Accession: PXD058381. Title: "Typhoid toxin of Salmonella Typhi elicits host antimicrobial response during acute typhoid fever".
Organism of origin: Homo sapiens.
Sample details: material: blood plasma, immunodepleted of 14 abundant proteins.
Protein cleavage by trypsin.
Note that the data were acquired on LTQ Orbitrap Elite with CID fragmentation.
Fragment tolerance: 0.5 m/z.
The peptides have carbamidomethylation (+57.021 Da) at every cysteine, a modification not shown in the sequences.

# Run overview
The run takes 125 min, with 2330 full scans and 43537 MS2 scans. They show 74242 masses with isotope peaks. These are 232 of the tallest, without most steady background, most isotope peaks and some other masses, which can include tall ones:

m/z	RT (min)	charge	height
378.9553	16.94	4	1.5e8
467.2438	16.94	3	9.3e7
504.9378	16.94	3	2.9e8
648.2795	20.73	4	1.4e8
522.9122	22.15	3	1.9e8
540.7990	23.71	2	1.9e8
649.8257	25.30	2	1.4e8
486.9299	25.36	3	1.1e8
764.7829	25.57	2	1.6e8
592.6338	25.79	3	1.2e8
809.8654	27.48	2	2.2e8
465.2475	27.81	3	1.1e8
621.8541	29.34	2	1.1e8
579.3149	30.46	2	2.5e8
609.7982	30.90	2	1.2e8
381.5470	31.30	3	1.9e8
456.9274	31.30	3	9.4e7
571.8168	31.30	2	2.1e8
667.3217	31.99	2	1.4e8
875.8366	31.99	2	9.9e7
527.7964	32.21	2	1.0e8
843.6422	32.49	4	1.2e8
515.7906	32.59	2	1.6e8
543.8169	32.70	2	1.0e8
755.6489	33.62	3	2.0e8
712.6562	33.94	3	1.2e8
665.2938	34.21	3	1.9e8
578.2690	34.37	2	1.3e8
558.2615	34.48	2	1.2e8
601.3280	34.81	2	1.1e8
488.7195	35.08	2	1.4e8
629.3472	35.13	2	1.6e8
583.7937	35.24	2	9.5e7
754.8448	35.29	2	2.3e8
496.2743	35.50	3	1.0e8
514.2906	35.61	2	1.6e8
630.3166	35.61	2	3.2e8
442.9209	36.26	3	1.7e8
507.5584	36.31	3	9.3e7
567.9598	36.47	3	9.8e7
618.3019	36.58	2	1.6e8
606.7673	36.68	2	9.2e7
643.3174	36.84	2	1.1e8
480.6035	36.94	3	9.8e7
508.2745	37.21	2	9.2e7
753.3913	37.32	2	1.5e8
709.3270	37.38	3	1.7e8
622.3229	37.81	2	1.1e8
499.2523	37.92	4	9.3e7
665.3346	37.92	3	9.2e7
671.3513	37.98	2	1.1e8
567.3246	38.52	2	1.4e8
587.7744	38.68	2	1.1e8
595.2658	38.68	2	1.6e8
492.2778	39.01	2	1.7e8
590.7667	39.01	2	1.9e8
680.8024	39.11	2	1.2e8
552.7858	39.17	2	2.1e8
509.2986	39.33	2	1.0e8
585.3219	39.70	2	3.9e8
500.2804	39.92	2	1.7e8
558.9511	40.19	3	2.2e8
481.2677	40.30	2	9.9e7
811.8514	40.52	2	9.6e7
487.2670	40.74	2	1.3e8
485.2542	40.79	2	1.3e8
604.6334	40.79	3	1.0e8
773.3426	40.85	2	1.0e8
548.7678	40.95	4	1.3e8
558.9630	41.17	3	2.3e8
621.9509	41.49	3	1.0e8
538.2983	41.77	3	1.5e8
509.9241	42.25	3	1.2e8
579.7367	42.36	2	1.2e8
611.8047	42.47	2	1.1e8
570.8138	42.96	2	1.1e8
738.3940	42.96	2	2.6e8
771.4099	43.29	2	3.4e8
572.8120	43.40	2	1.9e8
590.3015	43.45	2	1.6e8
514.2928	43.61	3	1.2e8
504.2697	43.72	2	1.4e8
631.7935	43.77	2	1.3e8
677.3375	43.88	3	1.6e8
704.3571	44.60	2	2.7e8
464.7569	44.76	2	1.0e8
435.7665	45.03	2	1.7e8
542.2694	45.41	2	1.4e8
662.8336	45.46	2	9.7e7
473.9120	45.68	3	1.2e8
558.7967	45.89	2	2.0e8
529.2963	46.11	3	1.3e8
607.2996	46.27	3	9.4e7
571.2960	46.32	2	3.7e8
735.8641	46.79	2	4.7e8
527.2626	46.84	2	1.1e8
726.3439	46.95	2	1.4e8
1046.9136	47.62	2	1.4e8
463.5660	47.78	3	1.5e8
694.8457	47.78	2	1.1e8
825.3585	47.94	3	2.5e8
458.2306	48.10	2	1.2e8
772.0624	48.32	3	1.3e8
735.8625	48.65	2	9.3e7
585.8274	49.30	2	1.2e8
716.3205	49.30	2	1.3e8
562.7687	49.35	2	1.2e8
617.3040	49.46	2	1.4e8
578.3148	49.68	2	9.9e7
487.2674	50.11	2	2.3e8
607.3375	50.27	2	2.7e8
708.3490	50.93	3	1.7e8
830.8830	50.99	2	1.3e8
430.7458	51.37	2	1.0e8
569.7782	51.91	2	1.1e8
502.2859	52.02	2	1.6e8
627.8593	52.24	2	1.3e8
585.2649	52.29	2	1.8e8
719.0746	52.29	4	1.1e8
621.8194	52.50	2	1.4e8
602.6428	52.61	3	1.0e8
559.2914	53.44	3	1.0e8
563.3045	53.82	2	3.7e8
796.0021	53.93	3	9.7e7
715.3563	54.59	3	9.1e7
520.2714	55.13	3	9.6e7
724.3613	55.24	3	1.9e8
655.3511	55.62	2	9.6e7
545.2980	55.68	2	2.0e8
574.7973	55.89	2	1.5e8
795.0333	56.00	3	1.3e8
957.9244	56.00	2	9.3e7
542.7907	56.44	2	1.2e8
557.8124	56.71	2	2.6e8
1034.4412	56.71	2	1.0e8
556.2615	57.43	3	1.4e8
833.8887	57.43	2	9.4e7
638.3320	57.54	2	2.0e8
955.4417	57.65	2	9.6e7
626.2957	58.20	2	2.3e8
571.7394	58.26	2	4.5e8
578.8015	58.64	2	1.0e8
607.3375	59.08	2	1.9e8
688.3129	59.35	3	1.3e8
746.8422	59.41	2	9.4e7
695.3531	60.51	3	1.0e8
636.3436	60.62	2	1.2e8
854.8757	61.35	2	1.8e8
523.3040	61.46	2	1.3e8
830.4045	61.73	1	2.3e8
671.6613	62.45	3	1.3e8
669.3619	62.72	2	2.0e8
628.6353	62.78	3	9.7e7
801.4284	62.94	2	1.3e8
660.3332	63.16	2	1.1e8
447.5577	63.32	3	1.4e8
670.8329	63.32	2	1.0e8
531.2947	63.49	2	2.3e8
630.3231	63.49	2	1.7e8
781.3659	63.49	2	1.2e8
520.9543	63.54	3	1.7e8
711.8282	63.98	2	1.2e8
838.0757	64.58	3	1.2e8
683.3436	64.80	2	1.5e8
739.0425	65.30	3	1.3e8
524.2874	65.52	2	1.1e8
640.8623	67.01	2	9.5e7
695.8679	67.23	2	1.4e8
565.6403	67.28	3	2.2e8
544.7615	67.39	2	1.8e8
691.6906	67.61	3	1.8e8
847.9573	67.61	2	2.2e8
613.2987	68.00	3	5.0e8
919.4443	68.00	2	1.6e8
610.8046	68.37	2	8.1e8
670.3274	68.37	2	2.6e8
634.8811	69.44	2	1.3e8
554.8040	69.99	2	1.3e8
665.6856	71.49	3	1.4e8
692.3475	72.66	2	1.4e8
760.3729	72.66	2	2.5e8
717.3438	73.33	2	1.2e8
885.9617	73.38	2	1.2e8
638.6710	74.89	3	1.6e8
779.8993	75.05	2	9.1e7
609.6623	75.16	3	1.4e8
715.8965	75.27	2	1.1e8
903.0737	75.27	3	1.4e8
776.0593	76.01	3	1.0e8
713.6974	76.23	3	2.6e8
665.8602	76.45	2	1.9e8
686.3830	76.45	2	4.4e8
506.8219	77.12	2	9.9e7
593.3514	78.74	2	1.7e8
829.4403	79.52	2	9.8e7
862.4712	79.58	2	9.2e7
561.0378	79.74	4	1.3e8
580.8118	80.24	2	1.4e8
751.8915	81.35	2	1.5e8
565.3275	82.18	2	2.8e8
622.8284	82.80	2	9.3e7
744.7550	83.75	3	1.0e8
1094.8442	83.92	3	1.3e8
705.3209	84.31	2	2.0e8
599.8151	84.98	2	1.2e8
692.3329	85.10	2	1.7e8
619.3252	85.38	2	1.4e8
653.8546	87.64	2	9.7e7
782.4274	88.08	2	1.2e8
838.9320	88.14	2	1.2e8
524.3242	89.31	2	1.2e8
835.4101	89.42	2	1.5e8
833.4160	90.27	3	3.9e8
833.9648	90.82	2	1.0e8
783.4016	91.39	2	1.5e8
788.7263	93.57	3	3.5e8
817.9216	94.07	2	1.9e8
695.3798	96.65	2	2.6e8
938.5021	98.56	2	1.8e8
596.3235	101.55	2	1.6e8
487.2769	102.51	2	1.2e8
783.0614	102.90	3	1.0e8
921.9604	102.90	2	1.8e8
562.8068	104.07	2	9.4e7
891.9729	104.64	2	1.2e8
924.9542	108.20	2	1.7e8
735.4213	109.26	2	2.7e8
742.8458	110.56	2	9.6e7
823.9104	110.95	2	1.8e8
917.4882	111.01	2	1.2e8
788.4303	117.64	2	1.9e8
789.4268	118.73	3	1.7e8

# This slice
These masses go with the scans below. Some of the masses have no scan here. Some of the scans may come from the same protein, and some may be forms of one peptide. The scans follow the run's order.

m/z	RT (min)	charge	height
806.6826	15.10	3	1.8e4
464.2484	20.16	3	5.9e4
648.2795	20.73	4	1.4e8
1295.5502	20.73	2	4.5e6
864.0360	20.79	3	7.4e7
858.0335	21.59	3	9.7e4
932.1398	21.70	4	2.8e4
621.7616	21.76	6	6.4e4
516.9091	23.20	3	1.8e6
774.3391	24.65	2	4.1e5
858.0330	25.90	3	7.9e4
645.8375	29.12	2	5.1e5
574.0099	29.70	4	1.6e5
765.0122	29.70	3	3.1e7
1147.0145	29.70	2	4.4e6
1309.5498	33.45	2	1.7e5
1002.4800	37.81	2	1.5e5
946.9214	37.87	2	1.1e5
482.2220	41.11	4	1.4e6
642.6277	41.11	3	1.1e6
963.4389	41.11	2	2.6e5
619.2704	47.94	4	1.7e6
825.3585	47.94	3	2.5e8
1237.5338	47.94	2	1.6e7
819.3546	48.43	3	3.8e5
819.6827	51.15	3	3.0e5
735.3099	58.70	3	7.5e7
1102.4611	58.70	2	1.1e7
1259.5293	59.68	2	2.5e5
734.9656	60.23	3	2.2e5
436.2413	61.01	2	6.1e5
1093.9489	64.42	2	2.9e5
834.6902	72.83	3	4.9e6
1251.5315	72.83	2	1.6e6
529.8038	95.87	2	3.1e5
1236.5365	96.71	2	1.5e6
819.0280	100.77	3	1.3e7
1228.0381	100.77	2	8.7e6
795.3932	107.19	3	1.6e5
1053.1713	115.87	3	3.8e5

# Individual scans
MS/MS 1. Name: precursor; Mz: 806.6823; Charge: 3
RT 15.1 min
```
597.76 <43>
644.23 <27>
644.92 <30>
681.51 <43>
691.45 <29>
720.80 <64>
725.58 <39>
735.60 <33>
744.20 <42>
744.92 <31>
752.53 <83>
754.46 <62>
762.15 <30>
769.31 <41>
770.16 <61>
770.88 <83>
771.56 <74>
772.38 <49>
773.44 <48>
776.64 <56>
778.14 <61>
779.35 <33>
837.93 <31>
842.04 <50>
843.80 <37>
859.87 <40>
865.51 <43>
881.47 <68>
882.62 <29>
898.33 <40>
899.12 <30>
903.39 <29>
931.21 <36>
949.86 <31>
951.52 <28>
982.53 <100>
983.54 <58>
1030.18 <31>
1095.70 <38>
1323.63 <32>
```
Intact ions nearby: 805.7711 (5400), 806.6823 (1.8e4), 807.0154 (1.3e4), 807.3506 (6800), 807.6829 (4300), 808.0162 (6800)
Proposed sequence: (+27.99)-ETTCSKESNEELTESCETKK (85%)
Protein: Kininogen-1 (KNG1, P01042)
Fragment ions: 597.76 b10^2, 752.53 y6, 778.14 y13^2, 881.47 y7, 882.62 y7 13C, 949.86 y16^2, 951.52 b8, 982.53 y8, 983.54 y8 13C, 1030.18 y17^2, 1095.70 y9, 1323.63 b11

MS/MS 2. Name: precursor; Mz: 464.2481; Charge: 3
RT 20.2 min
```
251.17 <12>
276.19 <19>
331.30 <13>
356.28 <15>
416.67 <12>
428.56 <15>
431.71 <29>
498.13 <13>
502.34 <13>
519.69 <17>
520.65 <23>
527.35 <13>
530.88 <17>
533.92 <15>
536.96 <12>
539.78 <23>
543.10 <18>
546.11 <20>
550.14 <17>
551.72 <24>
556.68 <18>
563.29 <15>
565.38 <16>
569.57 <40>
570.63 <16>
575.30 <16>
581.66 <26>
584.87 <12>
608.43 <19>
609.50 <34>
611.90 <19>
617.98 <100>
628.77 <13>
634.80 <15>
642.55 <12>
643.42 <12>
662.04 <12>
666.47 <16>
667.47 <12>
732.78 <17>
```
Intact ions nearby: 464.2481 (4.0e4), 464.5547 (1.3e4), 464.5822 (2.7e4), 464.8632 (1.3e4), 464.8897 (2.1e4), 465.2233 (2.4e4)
Proposed sequence: RPPGFSPFRSSR (98%)
Protein: Kininogen-1 (KNG1, P01042)
Fragment ions: 565.38 b10^2, 569.57 y10^2, 617.98 y11^2

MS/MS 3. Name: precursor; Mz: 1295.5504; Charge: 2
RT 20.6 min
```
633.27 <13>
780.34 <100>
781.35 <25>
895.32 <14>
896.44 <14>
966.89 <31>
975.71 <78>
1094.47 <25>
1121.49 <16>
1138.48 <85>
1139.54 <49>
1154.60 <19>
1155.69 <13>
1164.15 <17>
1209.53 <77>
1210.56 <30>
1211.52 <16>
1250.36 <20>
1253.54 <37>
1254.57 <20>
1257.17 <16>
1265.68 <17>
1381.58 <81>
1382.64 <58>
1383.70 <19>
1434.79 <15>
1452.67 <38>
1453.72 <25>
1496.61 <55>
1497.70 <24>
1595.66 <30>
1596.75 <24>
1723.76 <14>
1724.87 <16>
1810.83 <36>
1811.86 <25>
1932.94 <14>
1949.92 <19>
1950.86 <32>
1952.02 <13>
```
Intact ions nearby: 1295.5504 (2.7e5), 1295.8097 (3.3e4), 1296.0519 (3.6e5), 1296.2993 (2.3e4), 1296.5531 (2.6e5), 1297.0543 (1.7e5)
Proposed sequence: TYCSEPEKVDKDNEDFQESNR (99%)
Protein: Ceruloplasmin (CP, P00450)
Fragment ions: 633.27 y5, 780.34 y6, 781.35 y6 13C, 895.32 y7, 975.71 y16^2, 1094.47 b9, 1121.49 y9-NH3, 1138.48 y9, 1139.54 y9 13C, 1154.60 y19-H2O^2, 1209.53 b10, 1210.56 b10 13C, 1253.54 y10, 1254.57 y10 13C, 1381.58 y11, 1382.64 y11 13C, 1452.67 b12, 1453.72 b12 13C, 1496.61 y12, 1497.70 y12 13C, 1595.66 y13, 1596.75 y13 13C, 1723.76 y14, 1724.87 y14 13C, 1810.83 b15, 1811.86 b15 13C, 1932.94 y16-NH3, 1949.92 y16

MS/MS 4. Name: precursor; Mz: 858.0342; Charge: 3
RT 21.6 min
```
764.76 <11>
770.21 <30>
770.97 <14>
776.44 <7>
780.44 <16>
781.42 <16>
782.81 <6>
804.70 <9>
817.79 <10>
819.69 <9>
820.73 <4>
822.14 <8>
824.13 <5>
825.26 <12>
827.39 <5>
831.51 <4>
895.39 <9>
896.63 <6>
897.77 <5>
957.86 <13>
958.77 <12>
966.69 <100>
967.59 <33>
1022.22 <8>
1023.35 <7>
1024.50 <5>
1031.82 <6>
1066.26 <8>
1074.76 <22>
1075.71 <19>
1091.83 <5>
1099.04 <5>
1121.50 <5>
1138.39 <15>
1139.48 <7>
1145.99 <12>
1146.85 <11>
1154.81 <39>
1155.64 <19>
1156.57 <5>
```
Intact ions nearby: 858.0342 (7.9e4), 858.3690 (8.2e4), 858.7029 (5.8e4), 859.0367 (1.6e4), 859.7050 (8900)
Proposed sequence: TYCSEPEKVDKD(-18.01)NEDFQESNR (15%) or TYCSEPEKVD(-18.01)KDNEDFQESNR (15%)
The peaks do not settle the modification site.
Protein: Ceruloplasmin (CP, P00450), if the peptide is right
Fragment ions, assuming the first: 770.21 y19^3, 780.44 y6, 895.39 y7, 966.69 y16^2, 1074.76 y18^2, 1099.04 b18^2, 1121.50 y9-NH3, 1138.39 y9, 1139.48 y9 13C, 1154.81 y19^2

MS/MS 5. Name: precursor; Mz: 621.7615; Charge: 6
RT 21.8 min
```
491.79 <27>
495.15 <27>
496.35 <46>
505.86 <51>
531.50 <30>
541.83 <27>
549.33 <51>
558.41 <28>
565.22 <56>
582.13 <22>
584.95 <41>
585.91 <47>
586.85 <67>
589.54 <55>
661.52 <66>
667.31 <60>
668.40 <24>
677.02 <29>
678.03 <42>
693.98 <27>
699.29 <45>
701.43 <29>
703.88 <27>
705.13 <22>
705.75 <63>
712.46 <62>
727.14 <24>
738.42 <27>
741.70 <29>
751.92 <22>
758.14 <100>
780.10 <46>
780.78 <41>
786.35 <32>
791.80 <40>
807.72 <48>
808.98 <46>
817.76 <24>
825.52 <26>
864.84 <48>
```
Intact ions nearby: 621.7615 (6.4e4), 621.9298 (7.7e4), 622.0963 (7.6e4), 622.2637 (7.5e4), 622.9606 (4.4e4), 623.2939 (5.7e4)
Proposed sequence: NCETHKDDQLICVNENGGCEQYCSDHTGTKR (90%)
Protein: Coagulation factor VII (F7, P08709)
Fragment ions: 531.50 y9^2, 677.02 y11^2 or b17^3, 678.03 b11^2, 699.29 y6, 705.13 y18^3

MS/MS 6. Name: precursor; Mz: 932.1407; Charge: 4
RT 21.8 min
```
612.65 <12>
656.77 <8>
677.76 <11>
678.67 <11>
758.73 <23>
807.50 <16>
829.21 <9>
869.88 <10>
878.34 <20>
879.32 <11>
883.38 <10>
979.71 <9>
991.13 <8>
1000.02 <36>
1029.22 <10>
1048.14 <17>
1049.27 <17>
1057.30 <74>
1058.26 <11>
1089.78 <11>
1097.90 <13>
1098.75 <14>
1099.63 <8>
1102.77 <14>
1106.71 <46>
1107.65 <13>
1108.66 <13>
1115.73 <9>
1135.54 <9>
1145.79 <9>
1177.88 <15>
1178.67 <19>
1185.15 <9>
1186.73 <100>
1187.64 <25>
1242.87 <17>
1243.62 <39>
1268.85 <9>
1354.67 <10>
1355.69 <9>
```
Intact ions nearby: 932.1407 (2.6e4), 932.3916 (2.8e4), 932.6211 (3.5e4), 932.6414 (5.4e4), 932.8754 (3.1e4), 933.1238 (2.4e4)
Proposed sequence: NCETHKDDQLICVNENGGCEQYCSDHTGTKR (90%)
Protein: Coagulation factor VII (F7, P08709)
Fragment ions: 677.76 b11^2, 807.50 b13^2, 878.34 y15^2, 1000.02 y17^2, 1057.30 y18^2, 1106.71 y19^2, 1186.73 y20^2, 1354.67 b11, 1355.69 b11 13C

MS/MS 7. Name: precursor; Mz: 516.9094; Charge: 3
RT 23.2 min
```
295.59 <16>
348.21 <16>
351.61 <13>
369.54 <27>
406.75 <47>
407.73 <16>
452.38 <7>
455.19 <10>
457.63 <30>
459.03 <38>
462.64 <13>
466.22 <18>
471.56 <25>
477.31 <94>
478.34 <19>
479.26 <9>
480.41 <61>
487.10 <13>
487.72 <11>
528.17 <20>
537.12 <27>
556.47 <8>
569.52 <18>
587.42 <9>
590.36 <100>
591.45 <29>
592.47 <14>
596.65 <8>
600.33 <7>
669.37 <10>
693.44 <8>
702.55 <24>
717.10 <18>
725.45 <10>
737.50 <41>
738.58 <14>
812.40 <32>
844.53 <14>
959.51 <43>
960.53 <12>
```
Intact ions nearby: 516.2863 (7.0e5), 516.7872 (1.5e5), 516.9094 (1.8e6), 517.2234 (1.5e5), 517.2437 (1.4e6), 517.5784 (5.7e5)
Proposed sequence: VNKDD(-18.01)EEFIESNK (35%) or VNKD(-18.01)DEEFIESNK (30%) or VNKDDEE(-18.01)FIESNK (10%) or VNKDDE(-18.01)EFIESNK (10%)
The peaks do not settle the modification site.
Protein: Ceruloplasmin (CP, P00450)
Fragment ions, assuming the first: 348.21 y3, 369.54 y6^2, 406.75 b7^2, 477.31 y4, 478.34 y4 13C, 480.41 b8^2, 537.12 b9^2, 590.36 y5, 591.45 y5 13C, 725.45 y12^2, 737.50 y6, 738.58 y6 13C, 812.40 b7, 959.51 b8, 960.53 b8 13C

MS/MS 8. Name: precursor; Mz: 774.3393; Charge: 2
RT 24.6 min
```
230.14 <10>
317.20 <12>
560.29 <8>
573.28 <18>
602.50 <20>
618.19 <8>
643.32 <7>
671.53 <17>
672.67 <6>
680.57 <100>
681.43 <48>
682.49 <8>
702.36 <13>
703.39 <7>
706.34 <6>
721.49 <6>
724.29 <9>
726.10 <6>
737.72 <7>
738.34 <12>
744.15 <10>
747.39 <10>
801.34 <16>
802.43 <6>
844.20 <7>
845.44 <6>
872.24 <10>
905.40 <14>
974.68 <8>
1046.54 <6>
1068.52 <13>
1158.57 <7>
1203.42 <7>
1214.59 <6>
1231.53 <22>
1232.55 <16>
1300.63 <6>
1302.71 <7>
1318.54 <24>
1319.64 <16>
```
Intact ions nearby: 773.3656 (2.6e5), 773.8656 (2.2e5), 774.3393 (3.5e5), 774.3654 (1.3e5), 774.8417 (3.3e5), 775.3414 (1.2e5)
Proposed sequence: FNKNNEGTYYSPN (99%)
Protein: Ceruloplasmin (CP, P00450)
Fragment ions: 230.14 y2, 317.20 y3, 618.19 b5, 643.32 y5, 744.15 y6, 747.39 b6, 801.34 y7, 802.43 y7 13C, 905.40 b8, 1068.52 b9, 1158.57 y10, 1214.59 b10-NH3, 1231.53 b10, 1232.55 b10 13C, 1300.63 b11-H2O, 1318.54 b11, 1319.64 b11 13C

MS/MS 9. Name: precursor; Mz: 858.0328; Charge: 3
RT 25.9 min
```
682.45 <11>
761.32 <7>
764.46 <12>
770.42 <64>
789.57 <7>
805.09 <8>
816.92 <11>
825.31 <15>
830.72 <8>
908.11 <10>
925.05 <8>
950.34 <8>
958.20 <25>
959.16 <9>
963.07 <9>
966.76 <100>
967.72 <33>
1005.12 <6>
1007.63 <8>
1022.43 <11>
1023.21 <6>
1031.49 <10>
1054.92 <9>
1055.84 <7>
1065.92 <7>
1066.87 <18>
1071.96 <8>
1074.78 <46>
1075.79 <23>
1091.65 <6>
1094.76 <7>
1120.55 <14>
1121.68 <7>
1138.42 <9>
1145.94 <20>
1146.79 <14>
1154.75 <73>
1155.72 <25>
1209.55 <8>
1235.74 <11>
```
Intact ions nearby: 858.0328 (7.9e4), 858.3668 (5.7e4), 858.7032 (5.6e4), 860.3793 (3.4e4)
Proposed sequence: TYCSEPEKVDKDNED(-18.01)FQESNR (10%) or TYCSEPEKVDKD(-18.01)NEDFQESNR (10%) or TYCSEPEKVDKDNEDFQES(-18.01)NR (5%)
The peaks do not settle the modification site.
Protein: Ceruloplasmin (CP, P00450), if the peptide is right
Fragment ions, assuming the first: 682.45 y11^2, 770.42 y19^3, 789.57 y13^2, 966.76 y16^2, 1074.78 y18^2, 1120.55 y9, 1121.68 y9 13C, 1154.75 y19^2, 1209.55 b10

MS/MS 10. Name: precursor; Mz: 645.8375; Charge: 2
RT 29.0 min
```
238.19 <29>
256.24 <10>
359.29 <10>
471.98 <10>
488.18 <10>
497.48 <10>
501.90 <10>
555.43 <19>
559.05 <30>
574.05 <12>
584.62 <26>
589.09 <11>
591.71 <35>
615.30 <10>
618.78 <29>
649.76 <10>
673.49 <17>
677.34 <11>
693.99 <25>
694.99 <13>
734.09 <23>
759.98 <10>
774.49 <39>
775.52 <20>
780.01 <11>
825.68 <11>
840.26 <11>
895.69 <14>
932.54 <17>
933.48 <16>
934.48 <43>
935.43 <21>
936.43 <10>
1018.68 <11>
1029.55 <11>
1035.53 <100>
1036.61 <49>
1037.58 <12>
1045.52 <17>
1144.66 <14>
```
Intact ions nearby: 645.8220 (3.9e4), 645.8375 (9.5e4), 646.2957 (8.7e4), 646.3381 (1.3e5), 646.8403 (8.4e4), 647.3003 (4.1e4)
Proposed sequence: (+27.99)-KVTCTNAELVK (70%) or K(+27.99)VTCTNAELVK (10%)
The peaks do not settle the modification site.
Protein: Complement C5 (C5, P01031), if the peptide is right
Fragment ions, assuming the first: 238.19 b2-H2O, 256.24 b2, 359.29 y3, 488.18 y4, 559.05 y5 or y10-H2O^2, 673.49 y6, 774.49 y7, 775.52 y7 13C, 932.54 b8, 934.48 y8, 935.43 y8 13C, 1035.53 y9, 1036.61 y9 13C, 1045.52 b9, 1144.66 b10

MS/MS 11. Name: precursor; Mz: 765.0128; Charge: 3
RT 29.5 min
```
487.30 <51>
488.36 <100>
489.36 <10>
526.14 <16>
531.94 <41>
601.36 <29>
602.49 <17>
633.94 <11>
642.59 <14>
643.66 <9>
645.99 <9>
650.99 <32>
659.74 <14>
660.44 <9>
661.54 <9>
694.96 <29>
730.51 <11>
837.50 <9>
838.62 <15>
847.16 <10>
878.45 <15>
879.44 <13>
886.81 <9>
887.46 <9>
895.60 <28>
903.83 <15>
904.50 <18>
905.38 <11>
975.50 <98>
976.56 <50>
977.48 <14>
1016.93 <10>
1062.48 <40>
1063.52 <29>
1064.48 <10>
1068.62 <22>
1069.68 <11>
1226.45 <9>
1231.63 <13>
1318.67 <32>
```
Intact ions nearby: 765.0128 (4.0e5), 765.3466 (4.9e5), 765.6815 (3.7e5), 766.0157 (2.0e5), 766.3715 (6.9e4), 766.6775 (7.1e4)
Compared with scan 8, the neutral mass is about 745.35 Da heavier. The peaks in common include scan 8's b9, b10 and b11. Shifted by that mass: that scan's y2 to 975.50 (y8 here), y3 to 1062.48 (y9 here).
Proposed sequence: FNKNNEGTYYSPNYNPQSR (99%)
Protein: Ceruloplasmin (CP, P00450)
Fragment ions: 487.30 y4, 488.36 y8^2, 531.94 y9^2, 601.36 y5, 650.99 b11-H2O^2, 659.74 b11^2, 694.96 y11^2, 838.62 y14^2, 847.16 b14^2, 878.45 y7, 887.46 b8-H2O, 895.60 y15^2, 903.83 b15^2, 975.50 y8, 976.56 y8 13C, 1016.93 y17^2 or b17^2, 1062.48 y9, 1063.52 y9 13C, 1068.62 b9, 1069.68 b9 13C, 1231.63 b10, 1318.67 b11

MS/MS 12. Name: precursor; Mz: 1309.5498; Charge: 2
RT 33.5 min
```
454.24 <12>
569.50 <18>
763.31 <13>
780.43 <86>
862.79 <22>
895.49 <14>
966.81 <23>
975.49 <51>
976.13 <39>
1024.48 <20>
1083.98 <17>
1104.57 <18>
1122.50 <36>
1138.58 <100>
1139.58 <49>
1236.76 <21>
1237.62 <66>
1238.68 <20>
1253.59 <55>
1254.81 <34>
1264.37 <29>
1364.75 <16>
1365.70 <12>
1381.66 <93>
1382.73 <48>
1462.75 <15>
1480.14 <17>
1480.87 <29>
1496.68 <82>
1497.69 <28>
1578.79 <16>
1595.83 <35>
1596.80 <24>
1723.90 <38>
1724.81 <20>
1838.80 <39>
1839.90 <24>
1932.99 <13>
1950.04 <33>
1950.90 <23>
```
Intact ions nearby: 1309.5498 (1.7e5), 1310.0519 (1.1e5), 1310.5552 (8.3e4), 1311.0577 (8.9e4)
Compared with scan 3, the neutral mass is about 28.00 Da heavier. Recurring here: that scan's y9, y10, y11, y12, y13, y14, y16 and y16^2. Moved by the same mass: that scan's b9 to 1122.50, b10 to 1237.62, b12 to 1480.87, b15 to 1838.80.
Proposed sequence: (+27.99)-TYCSEPEKVDKDNEDFQESNR (85%)
Protein: Ceruloplasmin (CP, P00450)
Fragment ions: 780.43 y6, 862.79 y14^2 or b14^2, 895.49 y7 or b7, 966.81 y16-H2O^2, 975.49 y16^2, 1024.48 y8, 1104.57 b9-H2O, 1122.50 b9, 1138.58 y9, 1139.58 y9 13C, 1237.62 b10, 1238.68 b10 13C, 1253.59 y10, 1364.75 y11-NH3, 1365.70 b11, 1381.66 y11, 1382.73 y11 13C, 1462.75 b12-H2O, 1480.87 b12, 1496.68 y12, 1497.69 y12 13C, 1578.79 y13-NH3, 1595.83 y13, 1596.80 y13 13C, 1723.90 y14, 1724.81 y14 13C, 1838.80 b15, 1839.90 b15 13C, 1932.99 y16-NH3, 1950.04 y16, 1950.90 y16 13C

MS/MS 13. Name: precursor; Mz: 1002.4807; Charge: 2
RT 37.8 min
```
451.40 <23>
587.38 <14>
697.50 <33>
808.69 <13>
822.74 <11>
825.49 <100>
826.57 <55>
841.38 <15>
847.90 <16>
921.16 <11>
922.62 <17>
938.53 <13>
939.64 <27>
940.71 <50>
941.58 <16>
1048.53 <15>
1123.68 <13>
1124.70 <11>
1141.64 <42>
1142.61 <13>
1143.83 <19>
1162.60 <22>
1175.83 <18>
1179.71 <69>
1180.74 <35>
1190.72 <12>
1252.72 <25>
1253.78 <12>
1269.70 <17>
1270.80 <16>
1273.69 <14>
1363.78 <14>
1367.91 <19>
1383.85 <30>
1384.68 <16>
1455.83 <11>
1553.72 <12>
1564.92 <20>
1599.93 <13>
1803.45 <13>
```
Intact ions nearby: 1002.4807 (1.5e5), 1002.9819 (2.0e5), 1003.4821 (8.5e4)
Proposed sequence: KYNSQNQSNN(+0.98)QFVLYR (80%) or KYNSQNQSN(+0.98)NQFVLYR (15%)
The peaks do not settle the modification site.
Protein: Kininogen-1 (KNG1, P01042)
Fragment ions, assuming the first: 451.40 y3, 697.50 y5, 825.49 y6, 826.57 y6 13C, 922.62 y7-H2O or a8, 938.53 y15^2, 940.71 y7, 941.58 y7 13C, 1123.68 y9-H2O, 1124.70 y9-H2O 13C, 1141.64 y9, 1142.61 y9 13C, 1162.60 b10-NH3, 1179.71 b10, 1180.74 b10 13C, 1252.72 y10-NH3, 1253.78 y10-NH3 13C, 1269.70 y10, 1270.80 y10 13C, 1383.85 y11, 1384.68 y11 13C, 1553.72 b13

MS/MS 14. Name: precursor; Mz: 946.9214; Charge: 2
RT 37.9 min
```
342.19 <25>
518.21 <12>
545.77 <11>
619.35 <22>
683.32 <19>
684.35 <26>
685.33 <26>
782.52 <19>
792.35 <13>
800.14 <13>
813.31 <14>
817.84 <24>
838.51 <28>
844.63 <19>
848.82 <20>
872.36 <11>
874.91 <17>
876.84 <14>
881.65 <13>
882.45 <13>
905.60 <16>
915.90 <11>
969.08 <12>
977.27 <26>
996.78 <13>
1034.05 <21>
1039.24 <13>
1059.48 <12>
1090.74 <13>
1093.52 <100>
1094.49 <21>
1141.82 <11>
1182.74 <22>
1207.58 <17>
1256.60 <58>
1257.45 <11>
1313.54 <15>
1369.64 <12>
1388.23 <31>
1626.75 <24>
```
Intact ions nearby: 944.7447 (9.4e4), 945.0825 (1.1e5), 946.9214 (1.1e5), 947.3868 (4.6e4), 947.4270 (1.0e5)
Proposed sequence: EHEGAIYPDNTTDFQR (90%)
Protein: Ceruloplasmin (CP, P00450)
Fragment ions: 619.35 b6-H2O, 782.52 b7-H2O, 800.14 b7, 881.65 y7, 1093.52 y9, 1094.49 y9 13C, 1256.60 y10, 1257.45 y10 13C, 1369.64 y11, 1626.75 y14

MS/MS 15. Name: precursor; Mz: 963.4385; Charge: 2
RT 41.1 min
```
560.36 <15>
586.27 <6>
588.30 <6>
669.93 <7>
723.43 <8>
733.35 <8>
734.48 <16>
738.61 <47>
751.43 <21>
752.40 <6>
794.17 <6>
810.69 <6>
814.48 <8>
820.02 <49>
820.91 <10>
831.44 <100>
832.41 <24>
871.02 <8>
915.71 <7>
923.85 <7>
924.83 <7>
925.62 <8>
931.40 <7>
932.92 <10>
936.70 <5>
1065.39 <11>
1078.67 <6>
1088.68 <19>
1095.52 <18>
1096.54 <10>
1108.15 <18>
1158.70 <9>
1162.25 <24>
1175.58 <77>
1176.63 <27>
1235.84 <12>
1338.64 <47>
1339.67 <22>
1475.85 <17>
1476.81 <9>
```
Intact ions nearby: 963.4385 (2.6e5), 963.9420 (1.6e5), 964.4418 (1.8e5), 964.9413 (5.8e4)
Proposed sequence: WTYHYSEKPMNWQR (99%)
Protein: L-selectin (SELL, P14151)
Fragment ions: 560.36 a4, 586.27 y4-NH3, 588.30 b4, 669.93 y10^2, 723.43 a5, 733.35 b5-H2O, 734.48 y5, 738.61 y11^2, 751.43 b5, 752.40 b5 13C, 814.48 y6-NH3, 820.02 y12^2, 831.44 y6, 832.41 y6 13C, 1078.67 b8-NH3, 1088.68 y8, 1095.52 b8, 1096.54 b8 13C, 1158.70 y9-NH3, 1175.58 y9, 1176.63 y9 13C, 1338.64 y10, 1339.67 y10 13C, 1475.85 y11, 1476.81 y11 13C

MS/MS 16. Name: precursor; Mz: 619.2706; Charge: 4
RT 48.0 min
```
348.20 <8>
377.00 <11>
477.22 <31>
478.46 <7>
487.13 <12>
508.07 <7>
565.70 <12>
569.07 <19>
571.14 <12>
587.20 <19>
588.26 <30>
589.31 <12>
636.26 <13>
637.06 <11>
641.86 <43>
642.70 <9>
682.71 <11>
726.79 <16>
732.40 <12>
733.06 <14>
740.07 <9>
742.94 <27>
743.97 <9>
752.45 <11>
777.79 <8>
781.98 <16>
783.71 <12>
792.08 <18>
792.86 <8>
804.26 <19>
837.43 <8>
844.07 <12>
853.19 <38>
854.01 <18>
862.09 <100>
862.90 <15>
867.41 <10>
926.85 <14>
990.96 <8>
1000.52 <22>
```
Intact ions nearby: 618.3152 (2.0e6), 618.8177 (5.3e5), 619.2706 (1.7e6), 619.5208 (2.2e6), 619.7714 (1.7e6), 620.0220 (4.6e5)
Proposed sequence: MFTTAPDQVDKEDEDFQESNK (99%)
Protein: Ceruloplasmin (CP, P00450)
Fragment ions: 348.20 y3, 477.22 y4, 571.14 y14^3, 587.20 y5-H2O, 588.26 y5-NH3, 589.31 y5-NH3 13C, 641.86 y16^3, 682.71 b12^2, 740.07 b13^2, 752.45 y6, 781.98 y20^3, 792.08 y13^2, 804.26 b14^2, 853.19 b15-H2O^2, 862.09 b15^2, 867.41 y7

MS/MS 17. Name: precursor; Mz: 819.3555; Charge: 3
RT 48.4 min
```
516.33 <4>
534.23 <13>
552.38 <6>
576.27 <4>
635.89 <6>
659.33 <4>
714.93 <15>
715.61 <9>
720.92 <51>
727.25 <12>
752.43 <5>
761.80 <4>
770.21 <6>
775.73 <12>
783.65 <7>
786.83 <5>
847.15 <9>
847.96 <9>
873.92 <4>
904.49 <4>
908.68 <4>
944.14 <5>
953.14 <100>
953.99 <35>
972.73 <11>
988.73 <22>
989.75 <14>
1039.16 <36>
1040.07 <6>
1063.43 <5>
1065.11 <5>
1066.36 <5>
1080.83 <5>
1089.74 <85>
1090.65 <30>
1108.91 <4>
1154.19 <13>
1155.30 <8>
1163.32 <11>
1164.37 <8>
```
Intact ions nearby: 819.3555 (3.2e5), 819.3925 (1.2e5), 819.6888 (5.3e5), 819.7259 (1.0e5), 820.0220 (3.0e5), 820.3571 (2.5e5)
Proposed sequence: MFTTAPDQVD(-18.01)KEDEDFQESNK (10%) or MFTTAPDQVDKED(-18.01)EDFQESNK (10%) or MFTTAPDQVDKEDED(-18.01)FQESNK (10%) or MFTTAPD(-18.01)QVDKEDEDFQESNK (5%)
The peaks do not settle the modification site.
Protein: Ceruloplasmin (CP, P00450), if the peptide is right
Fragment ions, assuming the first: 534.23 b5-H2O, 552.38 b5, 752.43 y6, 775.73 y20^3, 847.15 y14^2, 904.49 y15^2, 953.14 y16^2, 988.73 y17^2, 1039.16 y18^2, 1089.74 y19^2, 1154.19 y20-H2O^2, 1163.32 y20^2

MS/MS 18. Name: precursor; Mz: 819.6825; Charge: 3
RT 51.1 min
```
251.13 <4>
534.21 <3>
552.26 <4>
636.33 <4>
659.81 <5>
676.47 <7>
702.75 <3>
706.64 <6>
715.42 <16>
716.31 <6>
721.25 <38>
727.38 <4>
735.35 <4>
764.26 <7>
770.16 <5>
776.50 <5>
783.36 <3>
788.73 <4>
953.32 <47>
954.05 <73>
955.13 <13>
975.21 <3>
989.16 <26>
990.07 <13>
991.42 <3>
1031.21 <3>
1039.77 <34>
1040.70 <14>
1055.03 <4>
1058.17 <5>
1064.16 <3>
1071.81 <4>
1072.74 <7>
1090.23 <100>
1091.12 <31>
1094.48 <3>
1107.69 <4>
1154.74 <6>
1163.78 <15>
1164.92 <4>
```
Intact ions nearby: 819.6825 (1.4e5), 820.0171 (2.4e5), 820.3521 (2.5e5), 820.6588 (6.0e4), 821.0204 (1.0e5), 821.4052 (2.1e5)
Proposed sequence: MFTTAPDQVDKEDEDFQESN(-17.03)K (60%) or MFTTAPDQVDKEDEDFQ(-17.03)ESNK (10%)
The peaks do not settle the modification site.
Protein: Ceruloplasmin (CP, P00450), if the peptide is right
Fragment ions, assuming the first: 251.13 a2, 534.21 b5-H2O, 552.26 b5, 659.81 y17^3, 676.47 y11^2, 721.25 y19-H2O^3, 735.35 y6, 764.26 b7, 783.36 y13^2, 953.32 y16^2, 989.16 y17^2, 991.42 b9, 1039.77 y18^2, 1055.03 b18-H2O^2, 1064.16 b18^2, 1090.23 y19^2, 1094.48 y9, 1107.69 b19^2, 1163.78 y20^2

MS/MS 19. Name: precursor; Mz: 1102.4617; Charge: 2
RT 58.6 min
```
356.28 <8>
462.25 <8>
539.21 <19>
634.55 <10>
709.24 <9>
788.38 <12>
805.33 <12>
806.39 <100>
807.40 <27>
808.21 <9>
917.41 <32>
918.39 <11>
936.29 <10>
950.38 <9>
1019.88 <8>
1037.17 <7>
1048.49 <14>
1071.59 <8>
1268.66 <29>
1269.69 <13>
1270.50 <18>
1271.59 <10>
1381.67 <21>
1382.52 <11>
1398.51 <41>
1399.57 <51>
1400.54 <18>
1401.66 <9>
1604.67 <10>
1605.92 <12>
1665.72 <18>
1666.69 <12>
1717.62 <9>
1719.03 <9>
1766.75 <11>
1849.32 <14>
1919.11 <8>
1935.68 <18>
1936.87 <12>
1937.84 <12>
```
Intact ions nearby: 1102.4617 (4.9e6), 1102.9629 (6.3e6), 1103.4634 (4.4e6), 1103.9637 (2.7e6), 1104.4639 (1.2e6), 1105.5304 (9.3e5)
Proposed sequence: MHSMNGFMYGNQPGLTMCK (99%)
Protein: Ceruloplasmin (CP, P00450)
Fragment ions: 356.28 b3, 539.21 y4, 709.24 y6, 788.38 y7-H2O or b7-NH3, 805.33 b7, 806.39 y7, 807.40 y7 13C, 917.41 y8-NH3, 936.29 b8, 1037.17 y18^2, 1048.49 y9, 1071.59 a9, 1268.66 y11, 1269.69 y11 13C, 1270.50 b11, 1271.59 b11 13C, 1398.51 b12, 1399.57 y12, 1400.54 y12 13C, 1665.72 b15, 1666.69 b15 13C, 1717.62 y15, 1766.75 b16, 1935.68 y17, 1936.87 y17 13C

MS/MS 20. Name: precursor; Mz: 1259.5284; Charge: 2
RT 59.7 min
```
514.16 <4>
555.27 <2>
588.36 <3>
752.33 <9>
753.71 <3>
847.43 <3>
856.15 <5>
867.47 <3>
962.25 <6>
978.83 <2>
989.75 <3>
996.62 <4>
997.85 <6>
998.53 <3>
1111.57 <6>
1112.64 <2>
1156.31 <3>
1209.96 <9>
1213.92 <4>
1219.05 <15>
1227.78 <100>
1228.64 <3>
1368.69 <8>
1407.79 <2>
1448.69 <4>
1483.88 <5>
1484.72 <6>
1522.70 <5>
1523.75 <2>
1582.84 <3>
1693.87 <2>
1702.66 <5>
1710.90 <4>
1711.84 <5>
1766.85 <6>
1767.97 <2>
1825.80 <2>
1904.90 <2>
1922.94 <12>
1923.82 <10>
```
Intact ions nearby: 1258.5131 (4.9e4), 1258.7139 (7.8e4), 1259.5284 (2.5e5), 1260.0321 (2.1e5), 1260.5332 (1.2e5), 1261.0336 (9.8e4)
Proposed sequence: (+27.99)-M(+15.99)FTTAPDQVDKEDEDFQESNK (80%)
Protein: Ceruloplasmin (CP, P00450), if the peptide is right
Fragment ions: 588.36 y5-NH3, 752.33 y6, 856.15 y14^2, 867.47 y7, 962.25 y16^2, 996.62 y8, 1111.57 y9, 1112.64 y9 13C, 1368.69 y11, 1407.79 b12, 1522.70 b13, 1523.75 b13 13C, 1582.84 y13, 1693.87 y14-NH3, 1710.90 y14, 1766.85 b15, 1767.97 b15 13C, 1825.80 y15, 1904.90 y16-H2O, 1922.94 y16, 1923.82 y16 13C

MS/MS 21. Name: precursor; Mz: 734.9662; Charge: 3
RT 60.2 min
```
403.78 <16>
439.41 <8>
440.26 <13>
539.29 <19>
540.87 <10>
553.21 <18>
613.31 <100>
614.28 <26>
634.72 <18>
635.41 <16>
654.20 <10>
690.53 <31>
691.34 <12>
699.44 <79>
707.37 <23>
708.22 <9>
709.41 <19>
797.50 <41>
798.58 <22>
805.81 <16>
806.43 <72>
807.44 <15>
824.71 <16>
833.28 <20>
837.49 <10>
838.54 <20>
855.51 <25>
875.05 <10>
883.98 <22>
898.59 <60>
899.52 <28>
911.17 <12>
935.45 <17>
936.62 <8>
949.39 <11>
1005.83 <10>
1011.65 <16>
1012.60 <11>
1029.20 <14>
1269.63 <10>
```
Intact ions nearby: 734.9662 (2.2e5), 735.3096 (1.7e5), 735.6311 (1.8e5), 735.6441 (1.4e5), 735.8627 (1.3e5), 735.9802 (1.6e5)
Proposed sequence: MHSMN(-17.03)GFM(+15.99)YGNQPGLTMCK (20%) or MHSM(+15.99)N(-17.03)GFMYGNQPGLTMCK (10%) or M(+15.99)HSMN(-17.03)GFMYGNQPGLTMCK (5%)
The peaks do not settle the modification site.
Protein: Ceruloplasmin (CP, P00450), if the peptide is right
Fragment ions, assuming the first: 403.78 y7^2, 539.29 y4, 540.87 b9-H2O^2, 553.21 y10^2, 613.31 a6, 634.72 y11^2, 690.53 b12-H2O^2, 699.44 b12^2, 709.41 y6, 806.43 y7, 807.44 y7 13C, 833.28 b15^2, 935.45 b8, 936.62 b8 13C, 1029.20 b18^2, 1269.63 b11

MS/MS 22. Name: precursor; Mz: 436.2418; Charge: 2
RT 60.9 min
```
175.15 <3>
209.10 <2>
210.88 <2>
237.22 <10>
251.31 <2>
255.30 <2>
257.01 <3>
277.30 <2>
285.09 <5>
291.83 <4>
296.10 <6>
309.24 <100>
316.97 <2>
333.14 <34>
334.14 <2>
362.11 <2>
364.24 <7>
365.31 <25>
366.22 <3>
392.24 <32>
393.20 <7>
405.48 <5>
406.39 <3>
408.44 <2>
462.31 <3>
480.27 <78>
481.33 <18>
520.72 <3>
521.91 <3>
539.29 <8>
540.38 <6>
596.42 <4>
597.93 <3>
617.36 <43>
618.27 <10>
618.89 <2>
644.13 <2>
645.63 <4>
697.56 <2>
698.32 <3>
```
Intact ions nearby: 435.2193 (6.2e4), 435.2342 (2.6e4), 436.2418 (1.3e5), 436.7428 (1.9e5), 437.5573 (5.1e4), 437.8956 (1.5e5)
Proposed sequence: (+27.99)-IIHFGTR (85%)
Protein: Complement C5 (C5, P01031)
Fragment ions: 175.15 y1, 237.22 b2-H2O, 309.24 y5^2, 333.14 y3, 364.24 a3, 392.24 b3, 393.20 b3 13C, 462.31 y4-H2O, 480.27 y4, 481.33 y4 13C, 539.29 b4, 596.42 b5, 617.36 y5, 618.27 y5 13C

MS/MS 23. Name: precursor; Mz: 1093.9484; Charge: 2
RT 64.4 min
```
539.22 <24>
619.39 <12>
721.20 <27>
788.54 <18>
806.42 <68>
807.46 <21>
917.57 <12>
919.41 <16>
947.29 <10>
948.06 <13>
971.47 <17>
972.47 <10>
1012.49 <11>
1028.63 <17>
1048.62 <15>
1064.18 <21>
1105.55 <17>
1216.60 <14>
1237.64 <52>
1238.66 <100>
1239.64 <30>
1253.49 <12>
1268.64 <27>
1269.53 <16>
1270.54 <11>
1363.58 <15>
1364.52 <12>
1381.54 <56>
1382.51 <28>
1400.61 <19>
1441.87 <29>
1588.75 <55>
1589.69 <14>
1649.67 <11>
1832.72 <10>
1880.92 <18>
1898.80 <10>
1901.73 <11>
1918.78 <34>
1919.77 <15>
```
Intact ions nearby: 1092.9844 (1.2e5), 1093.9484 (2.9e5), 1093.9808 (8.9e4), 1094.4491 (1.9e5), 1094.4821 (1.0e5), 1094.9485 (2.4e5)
Relative to scan 19, this peptide measures about 17.03 Da lighter. The peaks in common include scan 19's y4, y7, y9 and y11. Moved by the same mass, divided by the ion's charge: that scan's b8 to 919.41, b11 to 1253.49, b12 to 1381.54, y17 to 1918.78, y18^2 to 1028.63.
Proposed sequence: MHSMN(-17.03)GFMYGNQPGLTMCK (70%)
Protein: Ceruloplasmin (CP, P00450), if the peptide is right
Fragment ions: 539.22 y4, 806.42 y7, 807.46 y7 13C, 917.57 y8-NH3, 919.41 b8, 1028.63 y18^2, 1048.62 y9, 1105.55 y10, 1253.49 b11, 1268.64 y11, 1269.53 y11 13C, 1363.58 b12-H2O, 1381.54 b12, 1382.51 b12 13C, 1880.92 b17, 1901.73 y17-NH3, 1918.78 y17, 1919.77 y17 13C

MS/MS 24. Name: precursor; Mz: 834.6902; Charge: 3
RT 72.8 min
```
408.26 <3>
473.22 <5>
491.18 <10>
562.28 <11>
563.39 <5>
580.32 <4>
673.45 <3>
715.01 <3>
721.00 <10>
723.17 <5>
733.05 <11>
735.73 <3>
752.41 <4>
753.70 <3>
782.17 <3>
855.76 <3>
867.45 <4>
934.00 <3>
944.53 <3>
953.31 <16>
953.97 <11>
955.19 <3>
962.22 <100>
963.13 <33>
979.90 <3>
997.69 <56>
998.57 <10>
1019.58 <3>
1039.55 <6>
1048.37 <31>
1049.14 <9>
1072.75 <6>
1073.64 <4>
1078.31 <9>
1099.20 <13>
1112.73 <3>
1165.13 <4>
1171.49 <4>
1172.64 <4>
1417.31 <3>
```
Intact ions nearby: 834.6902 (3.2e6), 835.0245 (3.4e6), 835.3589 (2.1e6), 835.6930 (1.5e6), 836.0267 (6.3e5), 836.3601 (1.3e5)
Proposed sequence: (+27.99)-MFTTAPDQVDKEDEDFQESNK (85%)
Protein: Ceruloplasmin (CP, P00450)
Fragment ions: 408.26 b3, 491.18 b4-H2O, 562.28 b5-H2O, 563.39 b5-H2O 13C, 580.32 b5, 733.05 y19^3, 752.41 y6, 867.45 y7, 953.31 y16-H2O^2 or y16-NH3^2, 962.22 y16^2, 997.69 y17^2, 1019.58 b9, 1048.37 y18^2, 1078.31 b18^2, 1112.73 b19-H2O^2

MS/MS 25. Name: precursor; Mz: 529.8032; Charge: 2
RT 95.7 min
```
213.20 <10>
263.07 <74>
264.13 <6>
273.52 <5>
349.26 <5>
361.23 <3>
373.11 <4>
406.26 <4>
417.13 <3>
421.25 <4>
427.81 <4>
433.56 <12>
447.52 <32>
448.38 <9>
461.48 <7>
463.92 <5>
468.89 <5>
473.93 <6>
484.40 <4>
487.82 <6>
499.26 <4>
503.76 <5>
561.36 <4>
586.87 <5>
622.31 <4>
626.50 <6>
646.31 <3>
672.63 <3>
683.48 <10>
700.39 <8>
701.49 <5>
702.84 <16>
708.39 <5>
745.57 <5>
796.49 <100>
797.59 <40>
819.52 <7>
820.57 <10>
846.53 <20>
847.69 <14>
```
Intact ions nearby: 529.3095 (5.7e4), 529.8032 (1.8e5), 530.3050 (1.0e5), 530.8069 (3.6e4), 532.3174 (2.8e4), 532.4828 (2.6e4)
Proposed sequence: LVYHLGLPF (95%)
Protein: Selenoprotein P (SELENOP, P49908)
Fragment ions: 213.20 b2, 263.07 y2, 447.52 b8^2, 626.50 b5, 683.48 y6 or b6, 796.49 b7, 797.59 b7 13C, 846.53 y7, 847.69 y7 13C

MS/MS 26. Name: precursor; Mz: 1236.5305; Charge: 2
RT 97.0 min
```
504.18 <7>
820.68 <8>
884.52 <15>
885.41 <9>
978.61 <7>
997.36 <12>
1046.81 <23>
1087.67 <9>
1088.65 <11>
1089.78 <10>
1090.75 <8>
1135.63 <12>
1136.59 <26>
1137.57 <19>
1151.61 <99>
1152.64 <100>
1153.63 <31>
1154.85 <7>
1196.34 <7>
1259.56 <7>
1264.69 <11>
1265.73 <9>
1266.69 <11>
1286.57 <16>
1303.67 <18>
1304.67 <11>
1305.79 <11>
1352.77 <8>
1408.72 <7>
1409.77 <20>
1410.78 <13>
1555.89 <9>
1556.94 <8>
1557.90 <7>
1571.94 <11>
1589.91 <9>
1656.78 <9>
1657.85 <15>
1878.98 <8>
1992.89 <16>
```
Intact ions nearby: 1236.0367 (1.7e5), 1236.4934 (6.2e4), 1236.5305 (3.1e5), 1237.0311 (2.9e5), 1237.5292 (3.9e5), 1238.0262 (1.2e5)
Proposed sequence: MYSVN(+0.98)GYTFGSLPGLSM(+15.99)CAEDR (40%)
Protein: Ceruloplasmin (CP, P00450), if the peptide is right
Fragment ions: 884.52 y7, 885.41 y7 13C, 997.36 y8, 1151.61 y10, 1264.69 y11, 1265.73 y11 13C, 1303.67 b12-H2O, 1408.72 y13, 1555.89 y14, 1556.94 y14 13C, 1571.94 b15-NH3, 1656.78 y15, 1657.85 b16-H2O

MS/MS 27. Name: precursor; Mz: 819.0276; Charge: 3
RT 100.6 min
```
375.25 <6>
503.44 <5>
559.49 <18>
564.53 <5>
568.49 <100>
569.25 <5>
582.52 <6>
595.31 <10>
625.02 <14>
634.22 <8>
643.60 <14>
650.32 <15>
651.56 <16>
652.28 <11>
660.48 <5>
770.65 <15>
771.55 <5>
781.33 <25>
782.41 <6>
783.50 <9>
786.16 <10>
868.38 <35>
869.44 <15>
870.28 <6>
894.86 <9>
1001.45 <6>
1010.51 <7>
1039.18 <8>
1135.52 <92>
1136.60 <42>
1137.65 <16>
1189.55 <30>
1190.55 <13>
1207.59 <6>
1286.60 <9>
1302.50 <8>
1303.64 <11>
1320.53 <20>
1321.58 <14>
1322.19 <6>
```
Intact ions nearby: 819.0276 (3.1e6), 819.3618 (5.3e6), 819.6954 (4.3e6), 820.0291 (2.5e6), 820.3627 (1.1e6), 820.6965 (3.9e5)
Proposed sequence: MYSVNGYTFGSLPGLSMCAEDR (90%)
Protein: Ceruloplasmin (CP, P00450)
Fragment ions: 568.49 y10^2, 595.31 b5, 625.02 y11^2, 634.22 b6-H2O, 650.32 y5, 652.28 b6, 770.65 y14^2, 781.33 y6, 782.41 y6 13C, 868.38 y7, 869.44 y7 13C, 1135.52 y10, 1136.60 y10 13C, 1189.55 b11-H2O, 1190.55 b11-H2O 13C, 1207.59 b11, 1303.64 b12-NH3, 1320.53 b12, 1321.58 b12 13C

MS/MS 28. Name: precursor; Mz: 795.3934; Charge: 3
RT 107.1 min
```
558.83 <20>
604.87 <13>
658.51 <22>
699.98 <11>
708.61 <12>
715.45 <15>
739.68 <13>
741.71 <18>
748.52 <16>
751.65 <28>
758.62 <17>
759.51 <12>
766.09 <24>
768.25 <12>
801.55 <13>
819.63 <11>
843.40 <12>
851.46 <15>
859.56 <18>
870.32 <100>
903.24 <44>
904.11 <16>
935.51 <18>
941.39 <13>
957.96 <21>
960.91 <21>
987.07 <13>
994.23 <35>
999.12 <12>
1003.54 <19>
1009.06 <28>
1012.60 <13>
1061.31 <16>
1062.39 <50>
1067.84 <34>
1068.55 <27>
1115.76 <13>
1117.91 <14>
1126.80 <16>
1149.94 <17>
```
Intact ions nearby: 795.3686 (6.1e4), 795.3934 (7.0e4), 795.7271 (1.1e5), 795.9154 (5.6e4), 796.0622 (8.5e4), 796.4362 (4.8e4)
Proposed sequence: unknown

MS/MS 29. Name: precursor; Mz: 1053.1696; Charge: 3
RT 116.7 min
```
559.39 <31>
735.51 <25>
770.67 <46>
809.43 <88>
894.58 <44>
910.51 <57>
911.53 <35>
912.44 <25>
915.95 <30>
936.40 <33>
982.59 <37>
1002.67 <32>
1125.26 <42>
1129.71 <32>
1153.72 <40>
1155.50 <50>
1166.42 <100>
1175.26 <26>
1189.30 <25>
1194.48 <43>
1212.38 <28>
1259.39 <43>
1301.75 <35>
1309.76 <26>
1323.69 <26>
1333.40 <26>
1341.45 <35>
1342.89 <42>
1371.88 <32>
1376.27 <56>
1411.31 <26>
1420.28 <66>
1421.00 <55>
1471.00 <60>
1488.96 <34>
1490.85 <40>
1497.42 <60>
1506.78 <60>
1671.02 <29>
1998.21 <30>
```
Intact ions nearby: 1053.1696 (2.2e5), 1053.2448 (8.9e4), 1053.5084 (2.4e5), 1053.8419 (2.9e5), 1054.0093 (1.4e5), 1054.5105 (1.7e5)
Proposed sequence: KDPEGLFLQDN(+0.98)IVAEFSVDETGQM(+15.99)SATAK (30%) or KDPEGLFLQDNIVAEFSVDETGQ(+0.98)M(+15.99)SATAK (10%) or KDPEGLFLQ(+0.98)DNIVAEFSVDETGQM(+15.99)SATAK (10%)
The peaks do not settle the modification site.
Protein: Retinol-binding protein 4 (RBP4, P02753), if the peptide is right
Fragment ions, assuming the first: 735.51 y14-H2O^2 or y7-NH3, 809.43 y8, 910.51 y9, 911.53 y9 13C, 1002.67 b18^2, 1129.71 y21^2, 1175.26 b21^2, 1323.69 y13-NH3, 1341.45 b24^2, 1371.88 b12, 1411.31 b26-H2O^2, 1420.28 b26^2, 1471.00 b27^2 or b13, 1497.42 b28-H2O^2, 1671.02 b15

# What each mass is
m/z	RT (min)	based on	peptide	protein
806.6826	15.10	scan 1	(+27.99)-ETTCSKESNEELTESCETKK	KNG1
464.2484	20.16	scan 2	RPPGFSPFRSSR	KNG1
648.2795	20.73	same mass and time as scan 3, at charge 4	TYCSEPEKVDKDNEDFQESNR	CP
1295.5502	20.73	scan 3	TYCSEPEKVDKDNEDFQESNR	CP
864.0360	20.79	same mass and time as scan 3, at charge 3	TYCSEPEKVDKDNEDFQESNR	CP
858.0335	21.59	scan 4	TYCSEPEKVDKD(-18.01)NEDFQESNR (only a guess)	CP, if the peptide is right
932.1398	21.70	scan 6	NCETHKDDQLICVNENGGCEQYCSDHTGTKR	F7
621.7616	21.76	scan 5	NCETHKDDQLICVNENGGCEQYCSDHTGTKR	F7
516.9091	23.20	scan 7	VNKDD(-18.01)EEFIESNK (site uncertain)	CP
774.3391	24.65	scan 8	FNKNNEGTYYSPN	CP
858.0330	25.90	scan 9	TYCSEPEKVDKDNED(-18.01)FQESNR (only a guess)	CP, if the peptide is right
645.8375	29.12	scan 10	(+27.99)-KVTCTNAELVK (uncertain)	C5, if the peptide is right
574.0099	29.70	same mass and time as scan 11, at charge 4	FNKNNEGTYYSPNYNPQSR	CP
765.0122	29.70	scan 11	FNKNNEGTYYSPNYNPQSR	CP
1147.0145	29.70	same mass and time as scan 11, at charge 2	FNKNNEGTYYSPNYNPQSR	CP
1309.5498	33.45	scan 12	(+27.99)-TYCSEPEKVDKDNEDFQESNR	CP
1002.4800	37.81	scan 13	KYNSQNQSNN(+0.98)QFVLYR (site uncertain)	KNG1
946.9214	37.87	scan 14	EHEGAIYPDNTTDFQR	CP
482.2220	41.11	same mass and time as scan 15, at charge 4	WTYHYSEKPMNWQR	SELL
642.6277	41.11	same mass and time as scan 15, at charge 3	WTYHYSEKPMNWQR	SELL
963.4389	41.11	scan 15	WTYHYSEKPMNWQR	SELL
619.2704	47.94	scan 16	MFTTAPDQVDKEDEDFQESNK	CP
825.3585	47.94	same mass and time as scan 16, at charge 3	MFTTAPDQVDKEDEDFQESNK	CP
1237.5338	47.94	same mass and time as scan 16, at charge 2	MFTTAPDQVDKEDEDFQESNK	CP
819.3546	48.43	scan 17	MFTTAPDQVD(-18.01)KEDEDFQESNK (only a guess)	CP, if the peptide is right
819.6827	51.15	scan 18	MFTTAPDQVDKEDEDFQESN(-17.03)K (uncertain)	CP, if the peptide is right
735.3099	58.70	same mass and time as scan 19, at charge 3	MHSMNGFMYGNQPGLTMCK	CP
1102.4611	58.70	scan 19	MHSMNGFMYGNQPGLTMCK	CP
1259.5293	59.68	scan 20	(+27.99)-M(+15.99)FTTAPDQVDKEDEDFQESNK (uncertain)	CP, if the peptide is right
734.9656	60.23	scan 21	MHSMN(-17.03)GFM(+15.99)YGNQPGLTMCK (only a guess)	CP, if the peptide is right
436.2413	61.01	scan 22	(+27.99)-IIHFGTR	C5
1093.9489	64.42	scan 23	MHSMN(-17.03)GFMYGNQPGLTMCK (uncertain)	CP, if the peptide is right
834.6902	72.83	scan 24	(+27.99)-MFTTAPDQVDKEDEDFQESNK	CP
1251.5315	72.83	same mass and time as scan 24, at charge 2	(+27.99)-MFTTAPDQVDKEDEDFQESNK	CP
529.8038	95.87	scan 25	LVYHLGLPF	SELENOP
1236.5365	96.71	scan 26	MYSVN(+0.98)GYTFGSLPGLSM(+15.99)CAEDR (only a guess)	CP, if the peptide is right
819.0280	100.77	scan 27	MYSVNGYTFGSLPGLSMCAEDR	CP
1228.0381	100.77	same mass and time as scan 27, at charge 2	MYSVNGYTFGSLPGLSMCAEDR	CP
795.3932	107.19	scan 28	unknown	-
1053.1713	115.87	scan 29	KDPEGLFLQDN(+0.98)IVAEFSVDETGQM(+15.99)SATAK (only a guess)	RBP4, if the peptide is right

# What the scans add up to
- Scans 1, 2 and 13: 3 peptides of Kininogen-1 (KNG1, P01042). These scans cover residues 43-58, 325-344 and 381-392 of its 644 residues.
- Scans 3, 7, 8, 11, 12, 14, 16, 19, 24 and 27: 8 peptides of Ceruloplasmin (CP, P00450). These scans cover residues 129-144, 238-280, 482-500, 599-638 and 945-957 of its 1065 residues. Scans 4, 9, 17, 18, 20, 21, 23 and 26 may belong here too.